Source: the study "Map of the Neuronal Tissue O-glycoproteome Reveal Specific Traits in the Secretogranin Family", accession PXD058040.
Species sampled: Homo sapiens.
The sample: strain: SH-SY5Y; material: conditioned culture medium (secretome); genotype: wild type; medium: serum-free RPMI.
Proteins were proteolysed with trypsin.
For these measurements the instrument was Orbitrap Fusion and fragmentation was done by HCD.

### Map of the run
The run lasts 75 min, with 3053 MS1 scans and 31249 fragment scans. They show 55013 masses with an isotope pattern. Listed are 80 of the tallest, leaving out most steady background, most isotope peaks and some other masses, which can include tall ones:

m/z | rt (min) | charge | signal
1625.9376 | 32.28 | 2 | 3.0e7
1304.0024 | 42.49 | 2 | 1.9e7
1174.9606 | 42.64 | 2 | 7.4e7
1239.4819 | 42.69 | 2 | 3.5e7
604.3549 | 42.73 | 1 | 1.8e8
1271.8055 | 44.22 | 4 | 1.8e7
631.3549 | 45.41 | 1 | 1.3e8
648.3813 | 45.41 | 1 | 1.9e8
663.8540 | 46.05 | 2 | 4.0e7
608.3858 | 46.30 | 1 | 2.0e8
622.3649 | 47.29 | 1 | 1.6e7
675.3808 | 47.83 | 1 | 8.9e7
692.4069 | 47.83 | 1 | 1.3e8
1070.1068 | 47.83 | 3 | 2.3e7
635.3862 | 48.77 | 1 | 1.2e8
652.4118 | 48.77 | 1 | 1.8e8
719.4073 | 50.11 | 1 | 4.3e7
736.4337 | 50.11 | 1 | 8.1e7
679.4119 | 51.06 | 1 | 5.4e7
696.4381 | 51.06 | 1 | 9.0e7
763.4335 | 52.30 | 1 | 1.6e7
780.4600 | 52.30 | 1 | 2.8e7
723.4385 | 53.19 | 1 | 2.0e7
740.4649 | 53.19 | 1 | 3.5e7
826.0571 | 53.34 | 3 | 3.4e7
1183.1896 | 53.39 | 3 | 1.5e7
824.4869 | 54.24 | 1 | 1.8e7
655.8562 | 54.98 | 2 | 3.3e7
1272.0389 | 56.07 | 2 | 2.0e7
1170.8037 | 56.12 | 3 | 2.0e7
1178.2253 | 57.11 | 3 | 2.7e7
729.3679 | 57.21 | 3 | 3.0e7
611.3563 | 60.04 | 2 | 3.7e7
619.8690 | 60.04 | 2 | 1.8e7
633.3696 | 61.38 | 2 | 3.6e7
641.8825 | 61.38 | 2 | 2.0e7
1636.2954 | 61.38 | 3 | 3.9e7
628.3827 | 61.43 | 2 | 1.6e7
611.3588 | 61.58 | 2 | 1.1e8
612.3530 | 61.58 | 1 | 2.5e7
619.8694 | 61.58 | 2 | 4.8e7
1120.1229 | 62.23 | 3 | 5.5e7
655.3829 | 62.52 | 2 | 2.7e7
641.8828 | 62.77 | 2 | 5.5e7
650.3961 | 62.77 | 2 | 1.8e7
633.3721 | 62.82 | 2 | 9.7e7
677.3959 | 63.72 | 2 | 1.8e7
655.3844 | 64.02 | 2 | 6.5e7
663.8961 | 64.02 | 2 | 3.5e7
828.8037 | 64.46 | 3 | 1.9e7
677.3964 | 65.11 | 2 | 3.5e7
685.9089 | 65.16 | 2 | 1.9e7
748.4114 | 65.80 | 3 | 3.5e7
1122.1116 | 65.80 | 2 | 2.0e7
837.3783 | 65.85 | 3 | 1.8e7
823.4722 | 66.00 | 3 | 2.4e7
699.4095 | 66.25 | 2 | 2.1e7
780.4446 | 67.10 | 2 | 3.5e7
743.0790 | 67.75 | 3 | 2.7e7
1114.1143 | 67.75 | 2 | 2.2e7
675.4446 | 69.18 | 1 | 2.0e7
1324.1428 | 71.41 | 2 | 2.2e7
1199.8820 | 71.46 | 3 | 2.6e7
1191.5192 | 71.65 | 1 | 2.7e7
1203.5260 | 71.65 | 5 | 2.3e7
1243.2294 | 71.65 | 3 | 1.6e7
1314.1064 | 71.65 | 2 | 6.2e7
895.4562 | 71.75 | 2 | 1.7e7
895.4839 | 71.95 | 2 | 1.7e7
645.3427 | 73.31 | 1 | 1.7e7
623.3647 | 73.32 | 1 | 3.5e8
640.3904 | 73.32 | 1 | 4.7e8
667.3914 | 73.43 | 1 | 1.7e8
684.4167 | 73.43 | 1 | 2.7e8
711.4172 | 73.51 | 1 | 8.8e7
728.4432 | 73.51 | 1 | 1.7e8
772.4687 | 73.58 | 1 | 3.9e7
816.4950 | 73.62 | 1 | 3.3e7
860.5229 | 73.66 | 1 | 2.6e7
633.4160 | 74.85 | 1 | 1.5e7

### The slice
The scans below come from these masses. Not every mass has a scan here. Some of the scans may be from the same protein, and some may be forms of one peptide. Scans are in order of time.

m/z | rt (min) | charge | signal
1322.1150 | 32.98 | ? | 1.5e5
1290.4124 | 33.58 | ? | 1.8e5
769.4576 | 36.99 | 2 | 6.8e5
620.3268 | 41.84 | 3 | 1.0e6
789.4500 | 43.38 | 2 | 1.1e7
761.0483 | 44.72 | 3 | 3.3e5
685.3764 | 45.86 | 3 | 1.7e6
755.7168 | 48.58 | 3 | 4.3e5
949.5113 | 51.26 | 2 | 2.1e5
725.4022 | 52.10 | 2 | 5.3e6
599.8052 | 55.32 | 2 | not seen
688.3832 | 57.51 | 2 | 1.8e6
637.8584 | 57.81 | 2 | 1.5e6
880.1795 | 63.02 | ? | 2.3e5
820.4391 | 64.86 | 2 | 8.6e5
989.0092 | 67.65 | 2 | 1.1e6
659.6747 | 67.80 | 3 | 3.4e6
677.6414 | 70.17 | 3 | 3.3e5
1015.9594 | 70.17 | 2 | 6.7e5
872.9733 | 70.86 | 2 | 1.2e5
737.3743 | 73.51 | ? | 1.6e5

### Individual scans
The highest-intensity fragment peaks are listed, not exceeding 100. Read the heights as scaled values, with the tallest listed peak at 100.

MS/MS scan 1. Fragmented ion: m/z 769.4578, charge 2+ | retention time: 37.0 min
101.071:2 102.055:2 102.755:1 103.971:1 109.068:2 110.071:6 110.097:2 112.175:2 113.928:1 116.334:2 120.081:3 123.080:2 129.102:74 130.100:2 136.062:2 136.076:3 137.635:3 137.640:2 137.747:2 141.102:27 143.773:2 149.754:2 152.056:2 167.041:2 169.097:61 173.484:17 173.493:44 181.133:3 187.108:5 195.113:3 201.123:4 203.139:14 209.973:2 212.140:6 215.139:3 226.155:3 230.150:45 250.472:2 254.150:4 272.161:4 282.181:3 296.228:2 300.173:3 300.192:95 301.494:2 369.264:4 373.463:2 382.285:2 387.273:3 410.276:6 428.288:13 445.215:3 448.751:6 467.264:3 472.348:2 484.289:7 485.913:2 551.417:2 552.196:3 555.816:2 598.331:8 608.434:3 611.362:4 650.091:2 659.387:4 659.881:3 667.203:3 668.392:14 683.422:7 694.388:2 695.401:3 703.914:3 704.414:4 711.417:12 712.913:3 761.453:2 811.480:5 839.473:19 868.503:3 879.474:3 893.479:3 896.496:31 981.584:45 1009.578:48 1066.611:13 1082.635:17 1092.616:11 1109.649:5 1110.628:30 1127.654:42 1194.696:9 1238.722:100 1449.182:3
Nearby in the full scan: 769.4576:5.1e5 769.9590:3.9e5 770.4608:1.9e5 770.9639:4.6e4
Peptide matches:
- VLRDNIQGITKPAI - very strong
From: Histone H4 (H4C1, P62805)
Peak identities: 101.07 -> immonium Q; 141.10 -> int(PA-28); 169.10 -> int(PA); 203.14 -> y2; 212.14 -> int(TK-18); 215.14 -> int(IT); 226.16 -> int(KP); 230.15 -> int(TK); 254.15 -> int(GIT-18); 272.16 -> int(GIT); 282.18 -> y3-18; 300.19 -> y3; 369.26 -> b3; 410.28 -> y4-18; 428.29 -> y4; 448.75 -> b8(2+); 467.26 -> b4-17; 484.29 -> b4; 555.82 -> b10(2+); 598.33 -> b5; 659.39 -> b12-18(2+); 659.88 -> b12-17(2+); 668.39 -> b12(2+); 683.42 -> a6; 694.39 -> b6-17; 695.40 -> b13-17(2+); 703.91 -> b13(2+); 704.41 -> b13(2+)+i; 711.42 -> b6; 811.48 -> a7; 839.47 -> b7; 868.50 -> a8; 879.47 -> b8-17; 896.50 -> b8; 981.58 -> a9; 1009.58 -> b9; 1082.64 -> a10; 1092.62 -> b10-18; 1110.63 -> b10; 1238.72 -> b11

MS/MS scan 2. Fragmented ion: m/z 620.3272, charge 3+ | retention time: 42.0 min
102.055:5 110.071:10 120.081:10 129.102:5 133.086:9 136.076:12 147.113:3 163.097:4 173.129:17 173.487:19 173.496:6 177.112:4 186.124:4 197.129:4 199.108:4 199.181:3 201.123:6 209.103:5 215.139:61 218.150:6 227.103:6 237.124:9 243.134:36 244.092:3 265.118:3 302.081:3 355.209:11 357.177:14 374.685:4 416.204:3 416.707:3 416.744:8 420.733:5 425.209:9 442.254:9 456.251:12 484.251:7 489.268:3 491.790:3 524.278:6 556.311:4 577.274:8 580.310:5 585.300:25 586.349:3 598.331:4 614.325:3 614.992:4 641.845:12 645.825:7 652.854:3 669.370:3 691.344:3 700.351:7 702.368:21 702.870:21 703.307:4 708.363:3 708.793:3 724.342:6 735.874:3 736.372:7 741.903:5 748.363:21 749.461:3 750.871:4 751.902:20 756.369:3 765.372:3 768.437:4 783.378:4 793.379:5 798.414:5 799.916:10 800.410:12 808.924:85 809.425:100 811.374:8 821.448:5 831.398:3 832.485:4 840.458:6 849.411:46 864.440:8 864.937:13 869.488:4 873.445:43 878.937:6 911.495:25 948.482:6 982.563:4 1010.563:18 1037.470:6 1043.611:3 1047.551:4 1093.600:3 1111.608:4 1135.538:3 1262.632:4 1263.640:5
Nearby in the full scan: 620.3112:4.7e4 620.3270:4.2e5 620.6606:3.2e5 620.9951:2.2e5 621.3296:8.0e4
Peptide matches:
- LENVIRDAVTYTEHAK - very strong
From: Histone H4 (H4C1, P62805)
Peak identities: 102.06 -> immonium E; 110.07 -> immonium H; 129.10 -> y1-18; 136.08 -> immonium Y; 147.11 -> y1; 201.12 -> y2-17; 209.10 -> int(HA); 215.14 -> a2; 218.15 -> y2; 237.12 -> int(TY-28); 243.13 -> b2; 244.09 -> int(EN); 265.12 -> int(TY); 355.21 -> y3; 357.18 -> b3; 374.69 -> y6(2+); 416.20 -> y7-18(2+); 416.71 -> y7-18(2+)+i; 420.73 -> b7(2+); 425.21 -> y7(2+); 456.25 -> b4; 484.25 -> y4; 556.31 -> b10(2+); 585.30 -> y5; 614.33 -> precursor-18(3+); 645.83 -> y11(2+); 702.37 -> y12(2+); 702.87 -> y12(2+)+i; 748.36 -> y6; 751.90 -> y13(2+); 799.92 -> y14-18(2+); 800.41 -> y14-17(2+); 808.92 -> y14(2+); 809.43 -> y14(2+)+i; 831.40 -> y7-18; 840.46 -> b7; 849.41 -> y7; 864.44 -> y15-18(2+); 864.94 -> y15-17(2+); 873.45 -> y15(2+); 911.50 -> b8; 948.48 -> y8; 982.56 -> a9; 1010.56 -> b9; 1093.60 -> b10-18; 1111.61 -> b10

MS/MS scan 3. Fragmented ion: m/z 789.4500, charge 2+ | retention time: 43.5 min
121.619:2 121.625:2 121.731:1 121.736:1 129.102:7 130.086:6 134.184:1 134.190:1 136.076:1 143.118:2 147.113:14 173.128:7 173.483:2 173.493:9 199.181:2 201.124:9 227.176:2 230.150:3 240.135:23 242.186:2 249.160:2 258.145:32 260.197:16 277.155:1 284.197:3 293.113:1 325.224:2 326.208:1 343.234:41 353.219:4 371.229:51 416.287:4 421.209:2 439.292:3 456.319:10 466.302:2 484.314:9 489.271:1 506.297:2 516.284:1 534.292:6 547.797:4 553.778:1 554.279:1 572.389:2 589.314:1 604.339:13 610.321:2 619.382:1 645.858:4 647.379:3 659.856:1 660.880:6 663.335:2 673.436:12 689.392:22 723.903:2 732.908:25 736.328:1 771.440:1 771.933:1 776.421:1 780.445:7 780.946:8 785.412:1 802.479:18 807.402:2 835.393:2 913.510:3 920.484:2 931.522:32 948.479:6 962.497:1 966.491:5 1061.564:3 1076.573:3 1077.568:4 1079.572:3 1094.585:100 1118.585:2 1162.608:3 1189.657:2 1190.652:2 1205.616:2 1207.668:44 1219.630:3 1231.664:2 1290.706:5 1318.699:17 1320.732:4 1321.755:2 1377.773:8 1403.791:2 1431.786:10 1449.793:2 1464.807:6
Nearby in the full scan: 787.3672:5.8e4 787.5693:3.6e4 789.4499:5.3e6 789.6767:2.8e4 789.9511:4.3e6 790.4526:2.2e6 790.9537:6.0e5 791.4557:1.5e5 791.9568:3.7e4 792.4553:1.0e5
Peptide matches:
- ISGLIYEETRGVLK - very strong
From: Histone H4 (H4C1, P62805)
Peak identities: 129.10 -> y1-18; 130.09 -> y1-17; 136.08 -> immonium Y; 147.11 -> y1; 173.13 -> a2; 199.18 -> int(LI-28); 201.12 -> b2; 227.18 -> int(LI); 230.15 -> a3; 240.14 -> b3-18; 242.19 -> y2-18; 249.16 -> int(IY-28); 258.15 -> b3; 260.20 -> y2; 277.16 -> int(IY); 284.20 -> int(GLI); 293.11 -> int(YE); 343.23 -> a4; 353.22 -> b4-18; 371.23 -> b4; 416.29 -> y4; 456.32 -> a5; 466.30 -> b5-18; 484.31 -> b5; 547.80 -> y9(2+); 572.39 -> y5; 604.34 -> y10(2+); 610.32 -> b11(2+); 619.38 -> a6; 647.38 -> b6; 659.86 -> b12(2+); 660.88 -> y11(2+); 673.44 -> y6; 689.39 -> y12(2+); 723.90 -> y13-18(2+); 732.91 -> y13(2+); 776.42 -> b7; 780.45 -> precursor-18(2+); 780.95 -> precursor-18(2+)+i; 802.48 -> y7; 913.51 -> y8-18; 931.52 -> y8; 1076.57 -> y9-18; 1077.57 -> y9-17; 1094.59 -> y9; 1162.61 -> b10; 1189.66 -> y10-18; 1190.65 -> y10-17; 1207.67 -> y10; 1219.63 -> b11; 1290.71 -> a12; 1318.70 -> b12; 1377.77 -> y12; 1403.79 -> a13; 1431.79 -> b13; 1464.81 -> y13

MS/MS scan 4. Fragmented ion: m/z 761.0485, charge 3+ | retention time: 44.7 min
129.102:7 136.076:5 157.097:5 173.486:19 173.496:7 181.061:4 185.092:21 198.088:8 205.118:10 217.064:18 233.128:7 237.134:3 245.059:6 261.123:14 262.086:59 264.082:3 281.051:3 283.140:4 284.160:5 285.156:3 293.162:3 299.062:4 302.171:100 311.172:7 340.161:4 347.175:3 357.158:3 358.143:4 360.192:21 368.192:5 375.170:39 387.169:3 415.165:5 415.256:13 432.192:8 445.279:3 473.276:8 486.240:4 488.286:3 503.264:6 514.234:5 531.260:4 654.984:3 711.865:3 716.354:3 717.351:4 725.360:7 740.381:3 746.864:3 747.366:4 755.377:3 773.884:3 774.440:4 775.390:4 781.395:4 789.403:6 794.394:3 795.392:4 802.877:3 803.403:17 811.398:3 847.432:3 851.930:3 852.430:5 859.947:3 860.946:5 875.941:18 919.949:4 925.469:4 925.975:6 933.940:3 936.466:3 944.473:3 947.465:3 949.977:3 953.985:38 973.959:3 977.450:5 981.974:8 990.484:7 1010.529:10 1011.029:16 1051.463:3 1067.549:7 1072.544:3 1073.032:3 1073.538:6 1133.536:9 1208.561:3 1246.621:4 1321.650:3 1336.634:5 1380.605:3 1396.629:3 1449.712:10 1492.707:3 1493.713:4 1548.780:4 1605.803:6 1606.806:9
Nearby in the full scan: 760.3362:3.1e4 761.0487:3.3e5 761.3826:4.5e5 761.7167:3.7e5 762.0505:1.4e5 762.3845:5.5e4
Peptide matches:
- M(ox)NLGVGAYRDDNGKPYVLPSV - very strong
From: Aspartate aminotransferase, mitochondrial (GOT2, P00505)
Peak identities: 129.10 -> int(GV-28); 136.08 -> immonium Y; 157.10 -> int(GV); 185.09 -> int(PS); 198.09 -> b2-64; 205.12 -> y2; 233.13 -> int(PY-28); 245.06 -> b2-17; 261.12 -> int(PY); 262.09 -> b2; 284.16 -> y3-18; 285.16 -> int(NLG); 302.17 -> y3; 311.17 -> b3-64; 347.18 -> a3; 357.16 -> b3-18; 358.14 -> b3-17; 360.19 -> int(PYV); 368.19 -> b4-64; 375.17 -> b3; 415.17 -> b4-17; 415.26 -> y4; 432.19 -> b4; 473.28 -> int(PYVL); 488.29 -> int(KPYV); 503.26 -> a5; 514.23 -> b5-17; 531.26 -> b5; 755.38 -> precursor-17(3+); 774.44 -> y7; 802.88 -> b15(2+); 803.40 -> y14-17(2+); 847.43 -> y15(2+); 875.94 -> y16(2+); 925.47 -> y17(2+); 925.98 -> y17(2+)+i; 933.94 -> b17(2+); 953.99 -> y18(2+); 981.97 -> b18-17(2+); 990.48 -> b18(2+); 1010.53 -> y19(2+); 1011.03 -> y19(2+)+i; 1067.55 -> y20(2+); 1605.80 -> y14-17; 1606.81 -> y14-17+i

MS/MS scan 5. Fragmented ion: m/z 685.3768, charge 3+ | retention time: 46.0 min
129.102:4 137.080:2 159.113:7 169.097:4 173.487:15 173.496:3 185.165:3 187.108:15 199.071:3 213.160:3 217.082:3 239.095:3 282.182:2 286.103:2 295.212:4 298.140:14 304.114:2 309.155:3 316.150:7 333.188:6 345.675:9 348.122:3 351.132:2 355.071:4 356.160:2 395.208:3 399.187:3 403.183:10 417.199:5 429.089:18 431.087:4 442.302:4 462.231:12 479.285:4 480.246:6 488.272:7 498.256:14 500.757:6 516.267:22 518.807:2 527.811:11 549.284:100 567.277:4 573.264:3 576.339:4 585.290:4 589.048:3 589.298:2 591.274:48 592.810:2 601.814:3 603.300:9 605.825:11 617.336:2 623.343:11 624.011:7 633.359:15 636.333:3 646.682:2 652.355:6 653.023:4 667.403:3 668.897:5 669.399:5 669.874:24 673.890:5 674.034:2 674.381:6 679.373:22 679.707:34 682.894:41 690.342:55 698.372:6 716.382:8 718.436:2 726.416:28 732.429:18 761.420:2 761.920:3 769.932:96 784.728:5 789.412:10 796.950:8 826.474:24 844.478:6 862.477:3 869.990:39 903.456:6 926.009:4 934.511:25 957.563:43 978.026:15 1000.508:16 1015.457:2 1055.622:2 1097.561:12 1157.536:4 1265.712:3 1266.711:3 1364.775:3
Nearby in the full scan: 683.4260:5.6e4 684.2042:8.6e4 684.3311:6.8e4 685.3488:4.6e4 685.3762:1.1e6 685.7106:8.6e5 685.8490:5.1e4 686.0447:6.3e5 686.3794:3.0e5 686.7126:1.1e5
Peptide matches:
- VSESLSLKLPPNVVEESAR - very strong
From: Alpha-2-macroglobulin (A2M, Q7SIH1, Bos taurus), a common contaminant
Peak identities: 159.11 -> a2; 169.10 -> b2-18; 187.11 -> b2; 199.07 -> int(SE-18); 217.08 -> int(SE); 286.10 -> int(SES-18); 298.14 -> b3-18; 304.11 -> int(SES); 309.16 -> int(PPN); 316.15 -> b3; 333.19 -> y3; 345.68 -> y6(2+); 395.21 -> y7(2+); 403.18 -> b4; 417.20 -> int(SESL); 442.30 -> int(LSLK); 462.23 -> y4; 479.29 -> b9(2+); 488.27 -> a5; 498.26 -> b5-18; 500.76 -> y9(2+); 516.27 -> b5; 518.81 -> b10-18(2+); 527.81 -> b10(2+); 549.28 -> y10(2+); 573.26 -> y5-18; 576.34 -> b11(2+); 585.29 -> b6-18; 591.27 -> y5; 603.30 -> b6; 605.83 -> y11(2+); 623.34 -> y17(3+); 633.36 -> b12(2+); 636.33 -> int(PPNVVE); 652.36 -> y18(3+); 669.87 -> y12(2+); 673.89 -> b13-18(2+); 674.38 -> b13-17(2+); 679.37 -> precursor-18(3+); 679.71 -> precursor-17(3+); 682.89 -> b13(2+); 690.34 -> y6; 698.37 -> b7-18; 716.38 -> b7; 726.42 -> y13(2+); 732.43 -> b14(2+); 761.42 -> y14-17(2+); 761.92 -> y14-17(2+)+i; 769.93 -> y14(2+); 789.41 -> y7; 796.95 -> b15(2+); 826.47 -> y15(2+); 844.48 -> b8; 869.99 -> y16(2+); 903.46 -> y8; 934.51 -> y17(2+); 957.56 -> b9; 978.03 -> y18(2+); 1000.51 -> y9; 1097.56 -> y10; 1265.71 -> b12; 1266.71 -> b12+i; 1364.78 -> b13

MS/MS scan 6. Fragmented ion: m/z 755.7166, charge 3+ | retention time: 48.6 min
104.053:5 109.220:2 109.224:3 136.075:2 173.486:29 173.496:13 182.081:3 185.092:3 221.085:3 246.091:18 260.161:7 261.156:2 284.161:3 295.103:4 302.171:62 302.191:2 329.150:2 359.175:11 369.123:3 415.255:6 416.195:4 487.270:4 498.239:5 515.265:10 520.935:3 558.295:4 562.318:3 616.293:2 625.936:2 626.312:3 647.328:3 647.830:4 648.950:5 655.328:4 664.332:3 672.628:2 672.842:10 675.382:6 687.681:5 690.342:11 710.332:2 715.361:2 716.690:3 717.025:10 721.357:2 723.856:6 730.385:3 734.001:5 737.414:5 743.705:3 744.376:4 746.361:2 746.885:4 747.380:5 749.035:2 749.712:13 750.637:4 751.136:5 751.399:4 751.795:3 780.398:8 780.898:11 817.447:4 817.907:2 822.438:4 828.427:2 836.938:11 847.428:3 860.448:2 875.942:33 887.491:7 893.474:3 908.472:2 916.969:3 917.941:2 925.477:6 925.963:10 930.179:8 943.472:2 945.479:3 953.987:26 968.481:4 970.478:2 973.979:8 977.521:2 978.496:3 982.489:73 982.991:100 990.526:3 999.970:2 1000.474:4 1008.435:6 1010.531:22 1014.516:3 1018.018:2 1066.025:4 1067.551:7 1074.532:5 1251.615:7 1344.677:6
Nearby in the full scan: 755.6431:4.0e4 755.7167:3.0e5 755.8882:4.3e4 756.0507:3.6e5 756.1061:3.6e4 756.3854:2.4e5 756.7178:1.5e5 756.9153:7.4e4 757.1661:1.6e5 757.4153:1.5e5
Relative to scan 4, the neutral mass is about 16.00 Da lighter. Shared peaks include that scan's y3, y4, y15(2+), y16(2+), y17(2+), y18(2+), y19(2+) and y20(2+). Shifted by that mass, divided by the ion's charge: that scan's b2 to 246.09, b3 to 359.18, b4 to 416.20, b5 to 515.27, b18(2+) to 982.49.
Peptide matches:
- MNLGVGAYRDDNGKPYVLPSV - very strong
From: Aspartate aminotransferase, mitochondrial (GOT2, P00505)
Peak identities: 104.05 -> immonium M; 136.08 -> immonium Y; 185.09 -> int(PS); 246.09 -> b2; 284.16 -> y3-18; 302.17 -> y3; 359.18 -> b3; 415.26 -> y4; 416.20 -> b4; 487.27 -> a5; 498.24 -> b5-17; 515.27 -> b5; 730.39 -> y13(2+); 746.36 -> b14(2+); 749.71 -> precursor-18(3+); 847.43 -> y15(2+); 875.94 -> y16(2+); 916.97 -> y17-17(2+); 925.48 -> y17(2+); 953.99 -> y18(2+); 973.98 -> b18-17(2+); 982.49 -> b18(2+); 982.99 -> b18(2+)+i; 1010.53 -> y19(2+); 1066.03 -> b20-17(2+); 1067.55 -> y20(2+); 1074.53 -> b20(2+)

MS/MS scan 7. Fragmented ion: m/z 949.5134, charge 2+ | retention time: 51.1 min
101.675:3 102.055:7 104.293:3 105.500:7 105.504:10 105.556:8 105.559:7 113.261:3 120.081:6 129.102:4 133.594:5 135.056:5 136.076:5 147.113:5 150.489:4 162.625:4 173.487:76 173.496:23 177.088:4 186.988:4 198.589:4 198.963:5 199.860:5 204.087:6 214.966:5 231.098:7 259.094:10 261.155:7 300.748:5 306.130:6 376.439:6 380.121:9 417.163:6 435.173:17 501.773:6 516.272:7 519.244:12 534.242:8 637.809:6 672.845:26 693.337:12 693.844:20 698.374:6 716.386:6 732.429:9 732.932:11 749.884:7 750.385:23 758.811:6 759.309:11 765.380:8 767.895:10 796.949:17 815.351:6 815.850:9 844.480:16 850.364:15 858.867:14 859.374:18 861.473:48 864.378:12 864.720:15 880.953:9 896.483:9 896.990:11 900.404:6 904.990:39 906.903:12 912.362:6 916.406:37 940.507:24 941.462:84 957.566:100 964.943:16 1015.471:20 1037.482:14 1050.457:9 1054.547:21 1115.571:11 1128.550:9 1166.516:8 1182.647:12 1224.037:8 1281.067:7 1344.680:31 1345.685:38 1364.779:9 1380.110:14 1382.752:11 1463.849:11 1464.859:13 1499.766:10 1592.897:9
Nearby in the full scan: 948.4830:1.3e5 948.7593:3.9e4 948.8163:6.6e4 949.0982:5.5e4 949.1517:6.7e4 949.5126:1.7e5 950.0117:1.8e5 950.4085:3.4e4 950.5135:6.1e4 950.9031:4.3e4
Relative to scan 5, this peptide measures about 156.10 Da lighter. The peaks in common include scan 5's b5, b7, b8, b9, b13, b14(2+) and b15(2+). Shifted by that mass: that scan's y3 to 177.09 (y2 here), y4 to 306.13 (y3 here), y5 to 435.17 (y4 here), y6 to 534.24 (y5 here), y10 to 941.46 (y9 here).
Peptide matches:
- VSESLSLKLPPNVVEESA - very strong
From: Alpha-2-macroglobulin (A2M, Q7SIH1, Bos taurus), a common contaminant
Peak identities: 102.06 -> immonium E; 177.09 -> y2; 306.13 -> y3; 417.16 -> y4-18; 435.17 -> y4; 516.27 -> b5; 534.24 -> y5; 698.37 -> b7-18; 716.39 -> b7; 732.43 -> b14(2+); 732.93 -> b14(2+)+i; 796.95 -> b15(2+); 844.48 -> b8; 861.47 -> b16(2+); 896.48 -> b17-17(2+); 896.99 -> b17-17(2+)+i; 904.99 -> b17(2+); 940.51 -> precursor-18(2+); 941.46 -> y9; 957.57 -> b9; 1054.55 -> y10; 1182.65 -> y11; 1364.78 -> b13; 1382.75 -> y13; 1463.85 -> b14; 1464.86 -> b14+i; 1592.90 -> b15

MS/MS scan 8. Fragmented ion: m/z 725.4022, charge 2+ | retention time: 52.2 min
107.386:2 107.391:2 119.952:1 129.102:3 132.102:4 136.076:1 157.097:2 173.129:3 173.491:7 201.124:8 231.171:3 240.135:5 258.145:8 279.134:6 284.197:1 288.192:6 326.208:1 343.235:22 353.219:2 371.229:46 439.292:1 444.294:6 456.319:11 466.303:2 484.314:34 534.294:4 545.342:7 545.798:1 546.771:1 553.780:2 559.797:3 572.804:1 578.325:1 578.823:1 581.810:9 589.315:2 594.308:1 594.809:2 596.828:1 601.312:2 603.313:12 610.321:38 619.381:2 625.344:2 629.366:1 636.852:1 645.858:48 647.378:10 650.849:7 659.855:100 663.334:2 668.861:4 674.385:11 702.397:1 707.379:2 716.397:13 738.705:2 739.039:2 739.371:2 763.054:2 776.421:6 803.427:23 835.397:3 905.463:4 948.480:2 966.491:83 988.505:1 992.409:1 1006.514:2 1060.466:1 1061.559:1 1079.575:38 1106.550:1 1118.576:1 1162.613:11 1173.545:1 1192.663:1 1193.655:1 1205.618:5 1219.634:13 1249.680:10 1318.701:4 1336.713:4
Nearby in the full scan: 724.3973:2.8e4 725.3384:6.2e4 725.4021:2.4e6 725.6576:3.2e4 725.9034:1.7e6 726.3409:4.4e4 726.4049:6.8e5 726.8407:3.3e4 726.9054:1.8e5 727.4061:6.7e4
Compared with scan 3, this peptide measures about 128.10 Da lighter. Shared peaks include that scan's b5, b6, b7, b10, b11, b11(2+), b12 and b12(2+). Shifted by that mass: scan 3's y2 to 132.10 (y1 here), y4 to 288.19 (y3 here), y5 to 444.29 (y4 here), y6 to 545.34 (y5 here), y7 to 674.39 (y6 here).
Peptide matches:
- ISGLIYEETRGVL - very strong
From: Histone H4 (H4C1, P62805)
Peak identities: 129.10 -> int(GV-28); 132.10 -> y1; 136.08 -> immonium Y; 157.10 -> int(GV); 173.13 -> a2; 201.12 -> b2; 231.17 -> y2; 240.14 -> b3-18; 258.15 -> b3; 284.20 -> int(GLI); 288.19 -> y3; 343.24 -> a4; 353.22 -> b4-18; 371.23 -> b4; 444.29 -> y4; 456.32 -> a5; 466.30 -> b5-18; 484.31 -> b5; 545.34 -> y5; 572.80 -> b10-18(2+); 581.81 -> b10(2+); 596.83 -> y10(2+); 601.31 -> b11-18(2+); 610.32 -> b11(2+); 619.38 -> a6; 625.34 -> y11(2+); 629.37 -> b6-18; 647.38 -> b6; 650.85 -> b12-18(2+); 659.86 -> b12(2+); 668.86 -> y12(2+); 674.39 -> y6; 716.40 -> precursor-18(2+); 776.42 -> b7; 803.43 -> y7; 905.46 -> b8; 948.48 -> y8-18; 966.49 -> y8; 988.51 -> b9-18; 1006.51 -> b9; 1061.56 -> y9-18; 1079.58 -> y9; 1162.61 -> b10; 1192.66 -> y10; 1219.63 -> b11; 1249.68 -> y11; 1318.70 -> b12; 1336.71 -> y12

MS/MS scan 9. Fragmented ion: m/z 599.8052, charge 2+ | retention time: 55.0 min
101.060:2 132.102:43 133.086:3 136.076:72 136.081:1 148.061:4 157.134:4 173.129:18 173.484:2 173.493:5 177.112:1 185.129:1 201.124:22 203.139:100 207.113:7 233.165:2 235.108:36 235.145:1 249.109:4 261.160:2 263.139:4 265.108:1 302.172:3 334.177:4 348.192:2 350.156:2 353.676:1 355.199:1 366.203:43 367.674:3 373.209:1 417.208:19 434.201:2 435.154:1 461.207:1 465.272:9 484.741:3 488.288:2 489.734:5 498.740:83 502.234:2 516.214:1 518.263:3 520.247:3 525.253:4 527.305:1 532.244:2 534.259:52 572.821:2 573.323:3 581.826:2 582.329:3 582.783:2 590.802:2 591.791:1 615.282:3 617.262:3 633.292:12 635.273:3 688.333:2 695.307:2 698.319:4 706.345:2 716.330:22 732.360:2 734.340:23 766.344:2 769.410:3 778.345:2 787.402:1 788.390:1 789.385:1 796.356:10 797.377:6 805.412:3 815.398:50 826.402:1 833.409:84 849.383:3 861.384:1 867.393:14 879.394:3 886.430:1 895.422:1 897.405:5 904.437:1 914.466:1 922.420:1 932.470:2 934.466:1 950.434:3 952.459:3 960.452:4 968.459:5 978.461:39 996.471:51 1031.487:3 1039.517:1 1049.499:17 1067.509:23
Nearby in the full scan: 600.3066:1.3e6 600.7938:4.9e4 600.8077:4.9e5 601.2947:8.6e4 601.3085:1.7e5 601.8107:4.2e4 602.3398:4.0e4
Peptide matches:
- TVTAM(ox)DVVYAL - very strong
From: Histone H4 (H4C1, P62805)
Peak identities: 132.10 -> y1; 136.08 -> immonium Y; 173.13 -> a2; 185.13 -> y2-18; 201.12 -> b2; 203.14 -> y2; 207.11 -> int(YA-28); 235.11 -> int(YA); 235.15 -> int(VY-28); 263.14 -> int(VY); 302.17 -> b3; 334.18 -> int(VYA); 348.19 -> y3-18; 355.20 -> b4-18; 366.20 -> y3; 373.21 -> b4; 435.15 -> int(TAM(ox)D); 461.21 -> int(M(ox)DVV); 465.27 -> y4; 502.23 -> b5-18; 520.25 -> b5; 590.80 -> precursor-18(2+); 617.26 -> b6-18; 635.27 -> b6; 706.35 -> a7; 716.33 -> b7-18; 734.34 -> b7; 769.41 -> b8-64; 805.41 -> a8; 815.40 -> b8-18; 826.40 -> y7; 833.41 -> b8; 932.47 -> b9-64; 978.46 -> b9-18; 996.47 -> b9; 1039.52 -> a10; 1049.50 -> b10-18; 1067.51 -> b10

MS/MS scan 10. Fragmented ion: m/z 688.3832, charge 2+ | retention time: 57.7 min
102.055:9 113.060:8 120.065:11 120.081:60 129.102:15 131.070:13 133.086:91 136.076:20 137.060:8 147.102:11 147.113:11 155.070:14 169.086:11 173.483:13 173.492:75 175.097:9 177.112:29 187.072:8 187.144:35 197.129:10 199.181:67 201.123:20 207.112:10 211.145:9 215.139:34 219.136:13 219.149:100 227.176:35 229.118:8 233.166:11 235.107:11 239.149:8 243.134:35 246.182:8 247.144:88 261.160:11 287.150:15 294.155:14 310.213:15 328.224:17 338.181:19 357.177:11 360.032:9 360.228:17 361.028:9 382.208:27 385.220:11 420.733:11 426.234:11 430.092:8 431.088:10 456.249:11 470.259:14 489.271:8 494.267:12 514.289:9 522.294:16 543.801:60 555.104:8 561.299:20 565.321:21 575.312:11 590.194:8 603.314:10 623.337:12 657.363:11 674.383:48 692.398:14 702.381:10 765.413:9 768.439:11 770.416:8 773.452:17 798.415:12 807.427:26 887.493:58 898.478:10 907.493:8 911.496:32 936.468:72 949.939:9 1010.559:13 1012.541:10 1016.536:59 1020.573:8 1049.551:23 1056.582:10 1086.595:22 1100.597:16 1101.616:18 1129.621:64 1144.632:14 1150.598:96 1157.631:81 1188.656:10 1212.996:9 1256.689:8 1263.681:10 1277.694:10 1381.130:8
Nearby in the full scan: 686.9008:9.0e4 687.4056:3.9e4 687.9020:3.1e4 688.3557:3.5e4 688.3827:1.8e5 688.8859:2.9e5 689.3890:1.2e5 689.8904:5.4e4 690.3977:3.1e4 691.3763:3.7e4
Peptide matches:
- VFLENVIRDAVT - very strong
From: Histone H4 (H4C1, P62805)
Peak identities: 102.06 -> y1-18; 120.07 -> y1; 120.08 -> immonium F; 201.12 -> y2-18; 219.14 -> y2; 219.15 -> a2; 247.14 -> b2; 357.18 -> int(LEN); 360.23 -> b3; 385.22 -> int(IRD); 456.25 -> int(LENV); 489.27 -> b4; 543.80 -> b9(2+); 561.30 -> y5; 603.31 -> b5; 657.36 -> y6-17; 674.38 -> y6; 702.38 -> b6; 773.45 -> y7; 887.49 -> y8; 1016.54 -> y9; 1086.60 -> b9; 1129.62 -> y10; 1157.63 -> b10; 1256.69 -> b11

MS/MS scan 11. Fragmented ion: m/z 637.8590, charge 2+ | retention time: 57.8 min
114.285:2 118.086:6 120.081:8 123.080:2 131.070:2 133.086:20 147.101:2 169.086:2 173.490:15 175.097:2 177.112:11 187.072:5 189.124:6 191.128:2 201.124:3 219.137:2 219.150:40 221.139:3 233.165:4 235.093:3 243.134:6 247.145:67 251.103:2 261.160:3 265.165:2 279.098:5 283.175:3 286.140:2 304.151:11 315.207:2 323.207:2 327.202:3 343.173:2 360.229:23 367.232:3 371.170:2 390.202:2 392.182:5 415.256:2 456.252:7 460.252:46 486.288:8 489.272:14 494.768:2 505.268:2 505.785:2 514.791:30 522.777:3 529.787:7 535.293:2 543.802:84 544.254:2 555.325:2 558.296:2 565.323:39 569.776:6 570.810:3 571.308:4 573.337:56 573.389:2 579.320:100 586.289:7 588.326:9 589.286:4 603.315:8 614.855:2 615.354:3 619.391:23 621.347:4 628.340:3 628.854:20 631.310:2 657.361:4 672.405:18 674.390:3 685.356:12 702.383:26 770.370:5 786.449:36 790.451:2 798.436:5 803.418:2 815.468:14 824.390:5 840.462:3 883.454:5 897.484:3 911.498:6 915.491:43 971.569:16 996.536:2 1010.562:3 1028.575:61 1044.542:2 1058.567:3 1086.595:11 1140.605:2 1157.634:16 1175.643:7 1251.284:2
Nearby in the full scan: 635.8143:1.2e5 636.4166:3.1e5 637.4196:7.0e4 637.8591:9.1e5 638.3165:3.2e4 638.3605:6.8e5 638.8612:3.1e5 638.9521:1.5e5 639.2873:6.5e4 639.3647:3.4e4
Compared with scan 10, the neutral mass is about 101.05 Da lighter. The peaks in common include that scan's b2, b3, b4, b5, b6, b9, b9(2+) and b10. Shifted by that mass: scan 10's y2 to 118.09 (y1 here), y5 to 460.25 (y4 here), y6 to 573.34 (y5 here), y7 to 672.41 (y6 here), y8 to 786.45 (y7 here).
Peptide matches:
- VFLENVIRDAV - very strong
From: Histone H4 (H4C1, P62805)
Peak identities: 118.09 -> y1; 120.08 -> immonium F; 187.07 -> int(DA); 189.12 -> y2; 219.15 -> a2; 233.17 -> int(FL-28); 243.13 -> int(LE); 247.15 -> b2; 261.16 -> int(FL); 286.14 -> y3-18; 304.15 -> y3; 327.20 -> int(NVI); 343.17 -> int(RDA); 360.23 -> b3; 390.20 -> int(FLE); 460.25 -> y4; 486.29 -> b8(2+); 489.27 -> b4; 505.79 -> y9-18(2+); 514.79 -> y9(2+); 535.29 -> b9-17(2+); 543.80 -> b9(2+); 555.33 -> y5-18; 570.81 -> b10-17(2+); 571.31 -> b10-17(2+)+i; 573.34 -> y5; 579.32 -> b10(2+); 586.29 -> b5-17; 588.33 -> y10(2+); 603.32 -> b5; 628.85 -> precursor-18(2+); 672.41 -> y6; 674.39 -> a6; 685.36 -> b6-17; 702.38 -> b6; 786.45 -> y7; 798.44 -> b7-17; 815.47 -> b7; 897.48 -> y8-18; 915.49 -> y8; 971.57 -> b8; 1010.56 -> y9-18; 1028.58 -> y9; 1086.60 -> b9; 1140.61 -> b10-17; 1157.63 -> b10; 1175.64 -> y10

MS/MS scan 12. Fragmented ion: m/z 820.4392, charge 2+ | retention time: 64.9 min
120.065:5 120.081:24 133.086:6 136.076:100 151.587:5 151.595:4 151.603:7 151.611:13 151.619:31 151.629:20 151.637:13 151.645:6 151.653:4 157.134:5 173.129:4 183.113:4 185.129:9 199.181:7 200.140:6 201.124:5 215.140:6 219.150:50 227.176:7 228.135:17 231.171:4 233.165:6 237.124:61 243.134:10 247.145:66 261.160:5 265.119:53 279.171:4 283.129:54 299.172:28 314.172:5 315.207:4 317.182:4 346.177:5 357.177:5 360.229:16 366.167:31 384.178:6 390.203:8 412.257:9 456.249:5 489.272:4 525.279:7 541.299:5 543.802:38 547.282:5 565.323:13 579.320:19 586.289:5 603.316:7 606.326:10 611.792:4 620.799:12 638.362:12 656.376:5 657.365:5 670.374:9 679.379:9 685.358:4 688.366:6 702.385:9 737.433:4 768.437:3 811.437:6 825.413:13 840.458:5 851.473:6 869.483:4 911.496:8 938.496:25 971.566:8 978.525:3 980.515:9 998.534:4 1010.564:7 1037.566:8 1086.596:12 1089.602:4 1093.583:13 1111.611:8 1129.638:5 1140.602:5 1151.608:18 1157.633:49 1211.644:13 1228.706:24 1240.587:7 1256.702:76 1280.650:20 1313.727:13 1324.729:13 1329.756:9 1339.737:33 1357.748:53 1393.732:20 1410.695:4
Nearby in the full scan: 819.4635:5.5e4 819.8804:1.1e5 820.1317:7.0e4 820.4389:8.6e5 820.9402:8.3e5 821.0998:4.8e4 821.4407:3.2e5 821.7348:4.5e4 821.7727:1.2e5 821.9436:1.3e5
Against scan 10, the neutral mass is about 264.11 Da heavier. Recurring here: scan 10's b4, b5, b6, b9, b9(2+), b10, b11 and y1. Moved by the same mass: scan 10's y5 to 825.41 (y7 here), y6 to 938.50 (y8 here), y7 to 1037.57 (y9 here), y8 to 1151.61 (y10 here), y9 to 1280.65 (y11 here).
Peptide matches:
- VFLENVIRDAVTYT - very strong
From: Histone H4 (H4C1, P62805)
Peak identities: 120.07 -> y1; 120.08 -> immonium F; 136.08 -> immonium Y; 173.13 -> int(VT-28); 183.11 -> int(VT-18); 201.12 -> int(VT); 215.14 -> int(LE-28); 219.15 -> a2; 233.17 -> int(FL-28); 243.13 -> int(LE); 247.15 -> b2; 261.16 -> int(FL); 265.12 -> y2-18; 283.13 -> y2; 357.18 -> int(LEN); 360.23 -> b3; 366.17 -> y3-18; 384.18 -> y3; 390.20 -> int(FLE); 456.25 -> int(LENV); 489.27 -> b4; 543.80 -> b9(2+); 579.32 -> b10(2+); 586.29 -> b5-17; 603.32 -> b5; 670.37 -> b12-18(2+); 679.38 -> b12(2+); 685.36 -> b6-17; 688.37 -> y12-18(2+); 702.39 -> b6; 811.44 -> precursor-18(2+); 825.41 -> y7; 938.50 -> y8; 971.57 -> b8; 1037.57 -> y9; 1086.60 -> b9; 1129.64 -> a10; 1140.60 -> b10-17; 1151.61 -> y10; 1157.63 -> b10; 1228.71 -> a11; 1256.70 -> b11; 1280.65 -> y11; 1329.76 -> a12; 1339.74 -> b12-18; 1357.75 -> b12; 1393.73 -> y12

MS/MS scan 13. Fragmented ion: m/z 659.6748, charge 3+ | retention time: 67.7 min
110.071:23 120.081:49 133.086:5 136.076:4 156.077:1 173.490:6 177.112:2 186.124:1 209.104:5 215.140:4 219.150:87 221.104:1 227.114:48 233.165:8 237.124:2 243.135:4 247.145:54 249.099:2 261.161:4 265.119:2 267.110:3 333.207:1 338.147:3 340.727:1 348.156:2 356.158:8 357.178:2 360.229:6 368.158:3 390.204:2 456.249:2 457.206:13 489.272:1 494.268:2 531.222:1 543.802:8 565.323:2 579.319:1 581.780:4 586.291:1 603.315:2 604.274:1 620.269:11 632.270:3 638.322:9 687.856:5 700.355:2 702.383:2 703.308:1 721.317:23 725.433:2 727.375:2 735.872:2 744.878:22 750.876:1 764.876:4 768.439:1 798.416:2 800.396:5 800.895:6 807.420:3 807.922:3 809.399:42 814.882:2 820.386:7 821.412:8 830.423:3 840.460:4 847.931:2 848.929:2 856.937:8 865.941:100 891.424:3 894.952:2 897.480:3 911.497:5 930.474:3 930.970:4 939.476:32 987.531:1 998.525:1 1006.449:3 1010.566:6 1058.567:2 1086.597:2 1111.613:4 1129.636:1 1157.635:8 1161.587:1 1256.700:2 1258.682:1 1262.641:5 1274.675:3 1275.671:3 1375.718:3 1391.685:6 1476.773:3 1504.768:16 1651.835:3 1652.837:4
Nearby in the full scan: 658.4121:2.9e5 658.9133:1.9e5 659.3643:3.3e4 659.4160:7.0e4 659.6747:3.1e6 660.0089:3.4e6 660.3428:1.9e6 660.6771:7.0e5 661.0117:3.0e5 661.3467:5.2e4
Relative to scan 12, the neutral mass is about 337.14 Da heavier. Shared peaks include scan 12's b4, b5, b6, b9, b9(2+), b10, b10(2+) and b11. Moved by the same mass: scan 12's y1 to 457.21 (y4 here), y2 to 620.27 (y5 here), y3 to 721.32 (y6 here).
Peptide matches:
- VFLENVIRDAVTYTEHA - very strong
From: Histone H4 (H4C1, P62805)
Peak identities: 110.07 -> immonium H; 120.08 -> immonium F; 136.08 -> immonium Y; 209.10 -> y2-18; 215.14 -> int(LE-28); 219.15 -> a2; 227.11 -> y2; 233.17 -> int(FL-28); 237.12 -> int(TY-28); 243.14 -> int(LE); 247.15 -> b2; 249.10 -> int(EH-18); 261.16 -> int(FL); 265.12 -> int(TY); 267.11 -> int(EH); 338.15 -> y3-18; 356.16 -> y3; 357.18 -> int(LEN); 360.23 -> b3; 368.16 -> int(TEH); 390.20 -> int(FLE); 456.25 -> int(LENV); 457.21 -> y4; 489.27 -> b4; 531.22 -> int(YTEH); 543.80 -> b9(2+); 579.32 -> b10(2+); 581.78 -> y10(2+); 586.29 -> b5-17; 603.32 -> b5; 620.27 -> y5; 638.32 -> y11(2+); 687.86 -> y12(2+); 702.38 -> b6; 703.31 -> y6-18; 721.32 -> y6; 735.87 -> y13-18(2+); 744.88 -> y13(2+); 800.40 -> y14-18(2+); 800.90 -> y14-18(2+)+i; 809.40 -> y14(2+); 820.39 -> y7; 856.94 -> y15-18(2+); 865.94 -> y15(2+); 891.42 -> y8; 930.47 -> y16-18(2+); 930.97 -> y16-17(2+); 939.48 -> y16(2+); 1006.45 -> y9; 1086.60 -> b9; 1129.64 -> a10; 1157.64 -> b10; 1256.70 -> b11

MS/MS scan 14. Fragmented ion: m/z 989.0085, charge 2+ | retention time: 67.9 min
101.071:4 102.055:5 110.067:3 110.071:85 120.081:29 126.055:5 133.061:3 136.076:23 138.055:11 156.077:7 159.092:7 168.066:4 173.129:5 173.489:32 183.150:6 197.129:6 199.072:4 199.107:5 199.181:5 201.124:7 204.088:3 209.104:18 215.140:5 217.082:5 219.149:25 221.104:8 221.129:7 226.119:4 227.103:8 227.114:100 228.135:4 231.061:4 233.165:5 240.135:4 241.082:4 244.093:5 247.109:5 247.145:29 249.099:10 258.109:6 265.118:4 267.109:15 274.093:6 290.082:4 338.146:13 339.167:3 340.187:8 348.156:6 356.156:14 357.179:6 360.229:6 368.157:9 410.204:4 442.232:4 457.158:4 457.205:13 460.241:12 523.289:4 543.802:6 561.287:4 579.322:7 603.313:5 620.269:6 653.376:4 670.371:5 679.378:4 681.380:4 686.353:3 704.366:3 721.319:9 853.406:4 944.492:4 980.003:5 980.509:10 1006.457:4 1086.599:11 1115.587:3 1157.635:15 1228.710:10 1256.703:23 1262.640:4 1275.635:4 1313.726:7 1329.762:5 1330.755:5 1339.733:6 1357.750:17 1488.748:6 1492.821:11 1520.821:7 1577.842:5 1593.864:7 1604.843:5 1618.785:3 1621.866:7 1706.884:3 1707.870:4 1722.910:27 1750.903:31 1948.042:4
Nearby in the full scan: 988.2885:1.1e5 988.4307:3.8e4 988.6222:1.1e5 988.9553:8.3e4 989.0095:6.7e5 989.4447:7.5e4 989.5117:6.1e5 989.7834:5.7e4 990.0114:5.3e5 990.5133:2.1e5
Same neutral mass as scan 13, at another charge and at about the same time. Recurring here: scan 13's b10(2+), b11, y2, y3, y4, y5, y6 and y9.
Peptide matches:
- VFLENVIRDAVTYTEHA - very strong
From: Histone H4 (H4C1, P62805)
Peak identities: 102.06 -> immonium E; 110.07 -> immonium H; 120.08 -> immonium F; 136.08 -> immonium Y; 173.13 -> int(VT-28); 201.12 -> int(VT); 209.10 -> y2-18; 219.15 -> a2; 227.11 -> y2; 244.09 -> int(EN); 247.11 -> int(TY-18); 247.15 -> b2; 249.10 -> int(EH-18); 265.12 -> int(TY); 267.11 -> int(EH); 338.15 -> y3-18; 339.17 -> int(LEN-18); 356.16 -> y3; 357.18 -> int(LEN); 360.23 -> b3; 368.16 -> int(TEH); 457.21 -> y4; 543.80 -> b9(2+); 579.32 -> b10(2+); 603.31 -> b5; 620.27 -> y5; 670.37 -> b12-18(2+); 679.38 -> b12(2+); 721.32 -> y6; 944.49 -> b16(2+); 980.00 -> precursor-18(2+); 980.51 -> precursor-18(2+)+i; 1006.46 -> y9; 1086.60 -> b9; 1157.64 -> b10; 1228.71 -> a11; 1256.70 -> b11; 1275.64 -> y11; 1329.76 -> a12; 1330.76 -> a12+i; 1339.73 -> b12-18; 1357.75 -> b12; 1488.75 -> y13; 1492.82 -> a13; 1520.82 -> b13; 1593.86 -> a14; 1604.84 -> b14-17; 1621.87 -> b14; 1722.91 -> a15; 1750.90 -> b15

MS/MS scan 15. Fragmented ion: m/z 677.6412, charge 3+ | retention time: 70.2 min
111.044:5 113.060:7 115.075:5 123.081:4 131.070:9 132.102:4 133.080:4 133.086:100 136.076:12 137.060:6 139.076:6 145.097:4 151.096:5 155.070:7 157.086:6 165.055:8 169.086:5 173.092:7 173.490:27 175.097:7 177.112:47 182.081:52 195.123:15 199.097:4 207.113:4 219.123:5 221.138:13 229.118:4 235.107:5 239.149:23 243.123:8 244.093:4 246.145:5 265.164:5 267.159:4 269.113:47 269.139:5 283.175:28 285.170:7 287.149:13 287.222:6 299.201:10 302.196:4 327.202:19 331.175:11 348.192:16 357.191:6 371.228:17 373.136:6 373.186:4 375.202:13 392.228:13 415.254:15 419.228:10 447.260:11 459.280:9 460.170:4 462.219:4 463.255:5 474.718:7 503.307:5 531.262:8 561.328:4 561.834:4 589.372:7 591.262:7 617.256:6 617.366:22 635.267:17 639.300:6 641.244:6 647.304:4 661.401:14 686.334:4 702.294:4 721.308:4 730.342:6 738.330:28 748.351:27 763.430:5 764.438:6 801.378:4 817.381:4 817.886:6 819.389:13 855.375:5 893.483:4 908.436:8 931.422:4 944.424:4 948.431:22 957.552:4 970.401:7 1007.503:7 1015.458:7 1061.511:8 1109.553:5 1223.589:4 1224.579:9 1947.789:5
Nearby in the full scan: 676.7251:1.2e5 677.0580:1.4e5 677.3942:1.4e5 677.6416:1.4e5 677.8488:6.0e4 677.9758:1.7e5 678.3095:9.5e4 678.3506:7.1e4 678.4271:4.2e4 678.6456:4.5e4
Peptide matches:
- TAFDEAIAELDTLNEESY - very strong
From: 14-3-3 protein beta/alpha (YWHAB, P31946)
Peak identities: 136.08 -> immonium Y; 145.10 -> a2; 173.09 -> b2; 182.08 -> y1; 269.11 -> y2; 373.14 -> int(NEE); 460.17 -> int(NEES); 617.26 -> b6-18; 635.27 -> b6; 641.24 -> y5; 730.34 -> b7-18; 748.35 -> b7; 801.38 -> b8-18; 819.39 -> b8; 855.38 -> y7; 948.43 -> b9; 970.40 -> y8; 1061.51 -> b10

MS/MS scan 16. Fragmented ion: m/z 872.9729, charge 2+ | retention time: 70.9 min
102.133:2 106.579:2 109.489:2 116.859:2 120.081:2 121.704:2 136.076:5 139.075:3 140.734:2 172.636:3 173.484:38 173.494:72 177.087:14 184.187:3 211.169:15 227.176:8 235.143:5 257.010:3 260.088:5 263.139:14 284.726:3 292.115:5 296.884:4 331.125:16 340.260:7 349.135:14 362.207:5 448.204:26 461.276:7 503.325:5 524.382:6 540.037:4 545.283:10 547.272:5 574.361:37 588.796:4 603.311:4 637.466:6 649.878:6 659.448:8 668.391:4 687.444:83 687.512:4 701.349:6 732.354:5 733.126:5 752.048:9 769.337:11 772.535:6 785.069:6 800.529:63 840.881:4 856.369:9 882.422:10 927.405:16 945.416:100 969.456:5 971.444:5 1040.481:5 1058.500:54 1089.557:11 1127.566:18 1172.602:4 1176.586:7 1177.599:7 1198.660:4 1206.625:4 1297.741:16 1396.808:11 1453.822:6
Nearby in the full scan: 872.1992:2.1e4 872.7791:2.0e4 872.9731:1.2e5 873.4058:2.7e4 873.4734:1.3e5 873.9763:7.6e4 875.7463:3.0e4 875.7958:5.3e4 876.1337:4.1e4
Peptide matches:
- LLIYAILPDGEVVGDSA - very strong
From: Alpha-2-macroglobulin (A2M, Q7SIH1, Bos taurus), a common contaminant
Peak identities: 136.08 -> immonium Y; 177.09 -> y2; 227.18 -> b2; 260.09 -> int(GDS); 292.12 -> y3; 331.13 -> y4-18; 340.26 -> b3; 349.14 -> y4; 448.20 -> y5; 461.28 -> int(LIYA); 503.33 -> b4; 547.27 -> y6; 574.36 -> b5; 659.45 -> a6; 687.44 -> b6; 772.54 -> a7; 800.53 -> b7; 927.41 -> y10-18; 945.42 -> y10; 1040.48 -> y11-18; 1058.50 -> y11; 1297.74 -> b12; 1396.81 -> b13; 1453.82 -> b14

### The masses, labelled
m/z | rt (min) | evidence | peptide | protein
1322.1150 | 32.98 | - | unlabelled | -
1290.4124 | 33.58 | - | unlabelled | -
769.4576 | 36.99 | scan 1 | VLRDNIQGITKPAI | H4C1
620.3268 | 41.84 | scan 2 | LENVIRDAVTYTEHAK | H4C1
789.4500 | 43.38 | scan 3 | ISGLIYEETRGVLK | H4C1
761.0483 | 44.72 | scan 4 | M(ox)NLGVGAYRDDNGKPYVLPSV | GOT2
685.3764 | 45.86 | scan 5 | VSESLSLKLPPNVVEESAR | A2M of Bos taurus, a contaminant
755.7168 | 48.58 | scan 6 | MNLGVGAYRDDNGKPYVLPSV | GOT2
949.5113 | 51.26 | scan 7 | VSESLSLKLPPNVVEESA | A2M of Bos taurus, a contaminant
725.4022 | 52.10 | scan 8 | ISGLIYEETRGVL | H4C1
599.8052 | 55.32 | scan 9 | TVTAM(ox)DVVYAL | H4C1
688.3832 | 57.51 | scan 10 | VFLENVIRDAVT | H4C1
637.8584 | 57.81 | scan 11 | VFLENVIRDAV | H4C1
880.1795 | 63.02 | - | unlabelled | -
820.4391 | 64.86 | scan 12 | VFLENVIRDAVTYT | H4C1
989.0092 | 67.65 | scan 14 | VFLENVIRDAVTYTEHA | H4C1
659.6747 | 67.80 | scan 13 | VFLENVIRDAVTYTEHA | H4C1
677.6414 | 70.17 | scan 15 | TAFDEAIAELDTLNEESY | YWHAB
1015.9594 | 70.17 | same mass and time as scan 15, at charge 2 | TAFDEAIAELDTLNEESY | YWHAB
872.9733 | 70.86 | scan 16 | LLIYAILPDGEVVGDSA | A2M of Bos taurus, a contaminant
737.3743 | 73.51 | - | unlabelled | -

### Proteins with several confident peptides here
- Scans 1, 2, 3, 8, 9, 10, 11, 12, 13 and 14: 9 peptides of Histone H4 (H4C1, P62805). These scans cover residues 22-35, 47-78 and 81-91 of its 103 residues.
- Scans 5, 7 and 16: 3 peptides of Alpha-2-macroglobulin (A2M, Q7SIH1, Bos taurus), a common contaminant. These scans cover residues 540-556 and 964-982 of its 1510 residues.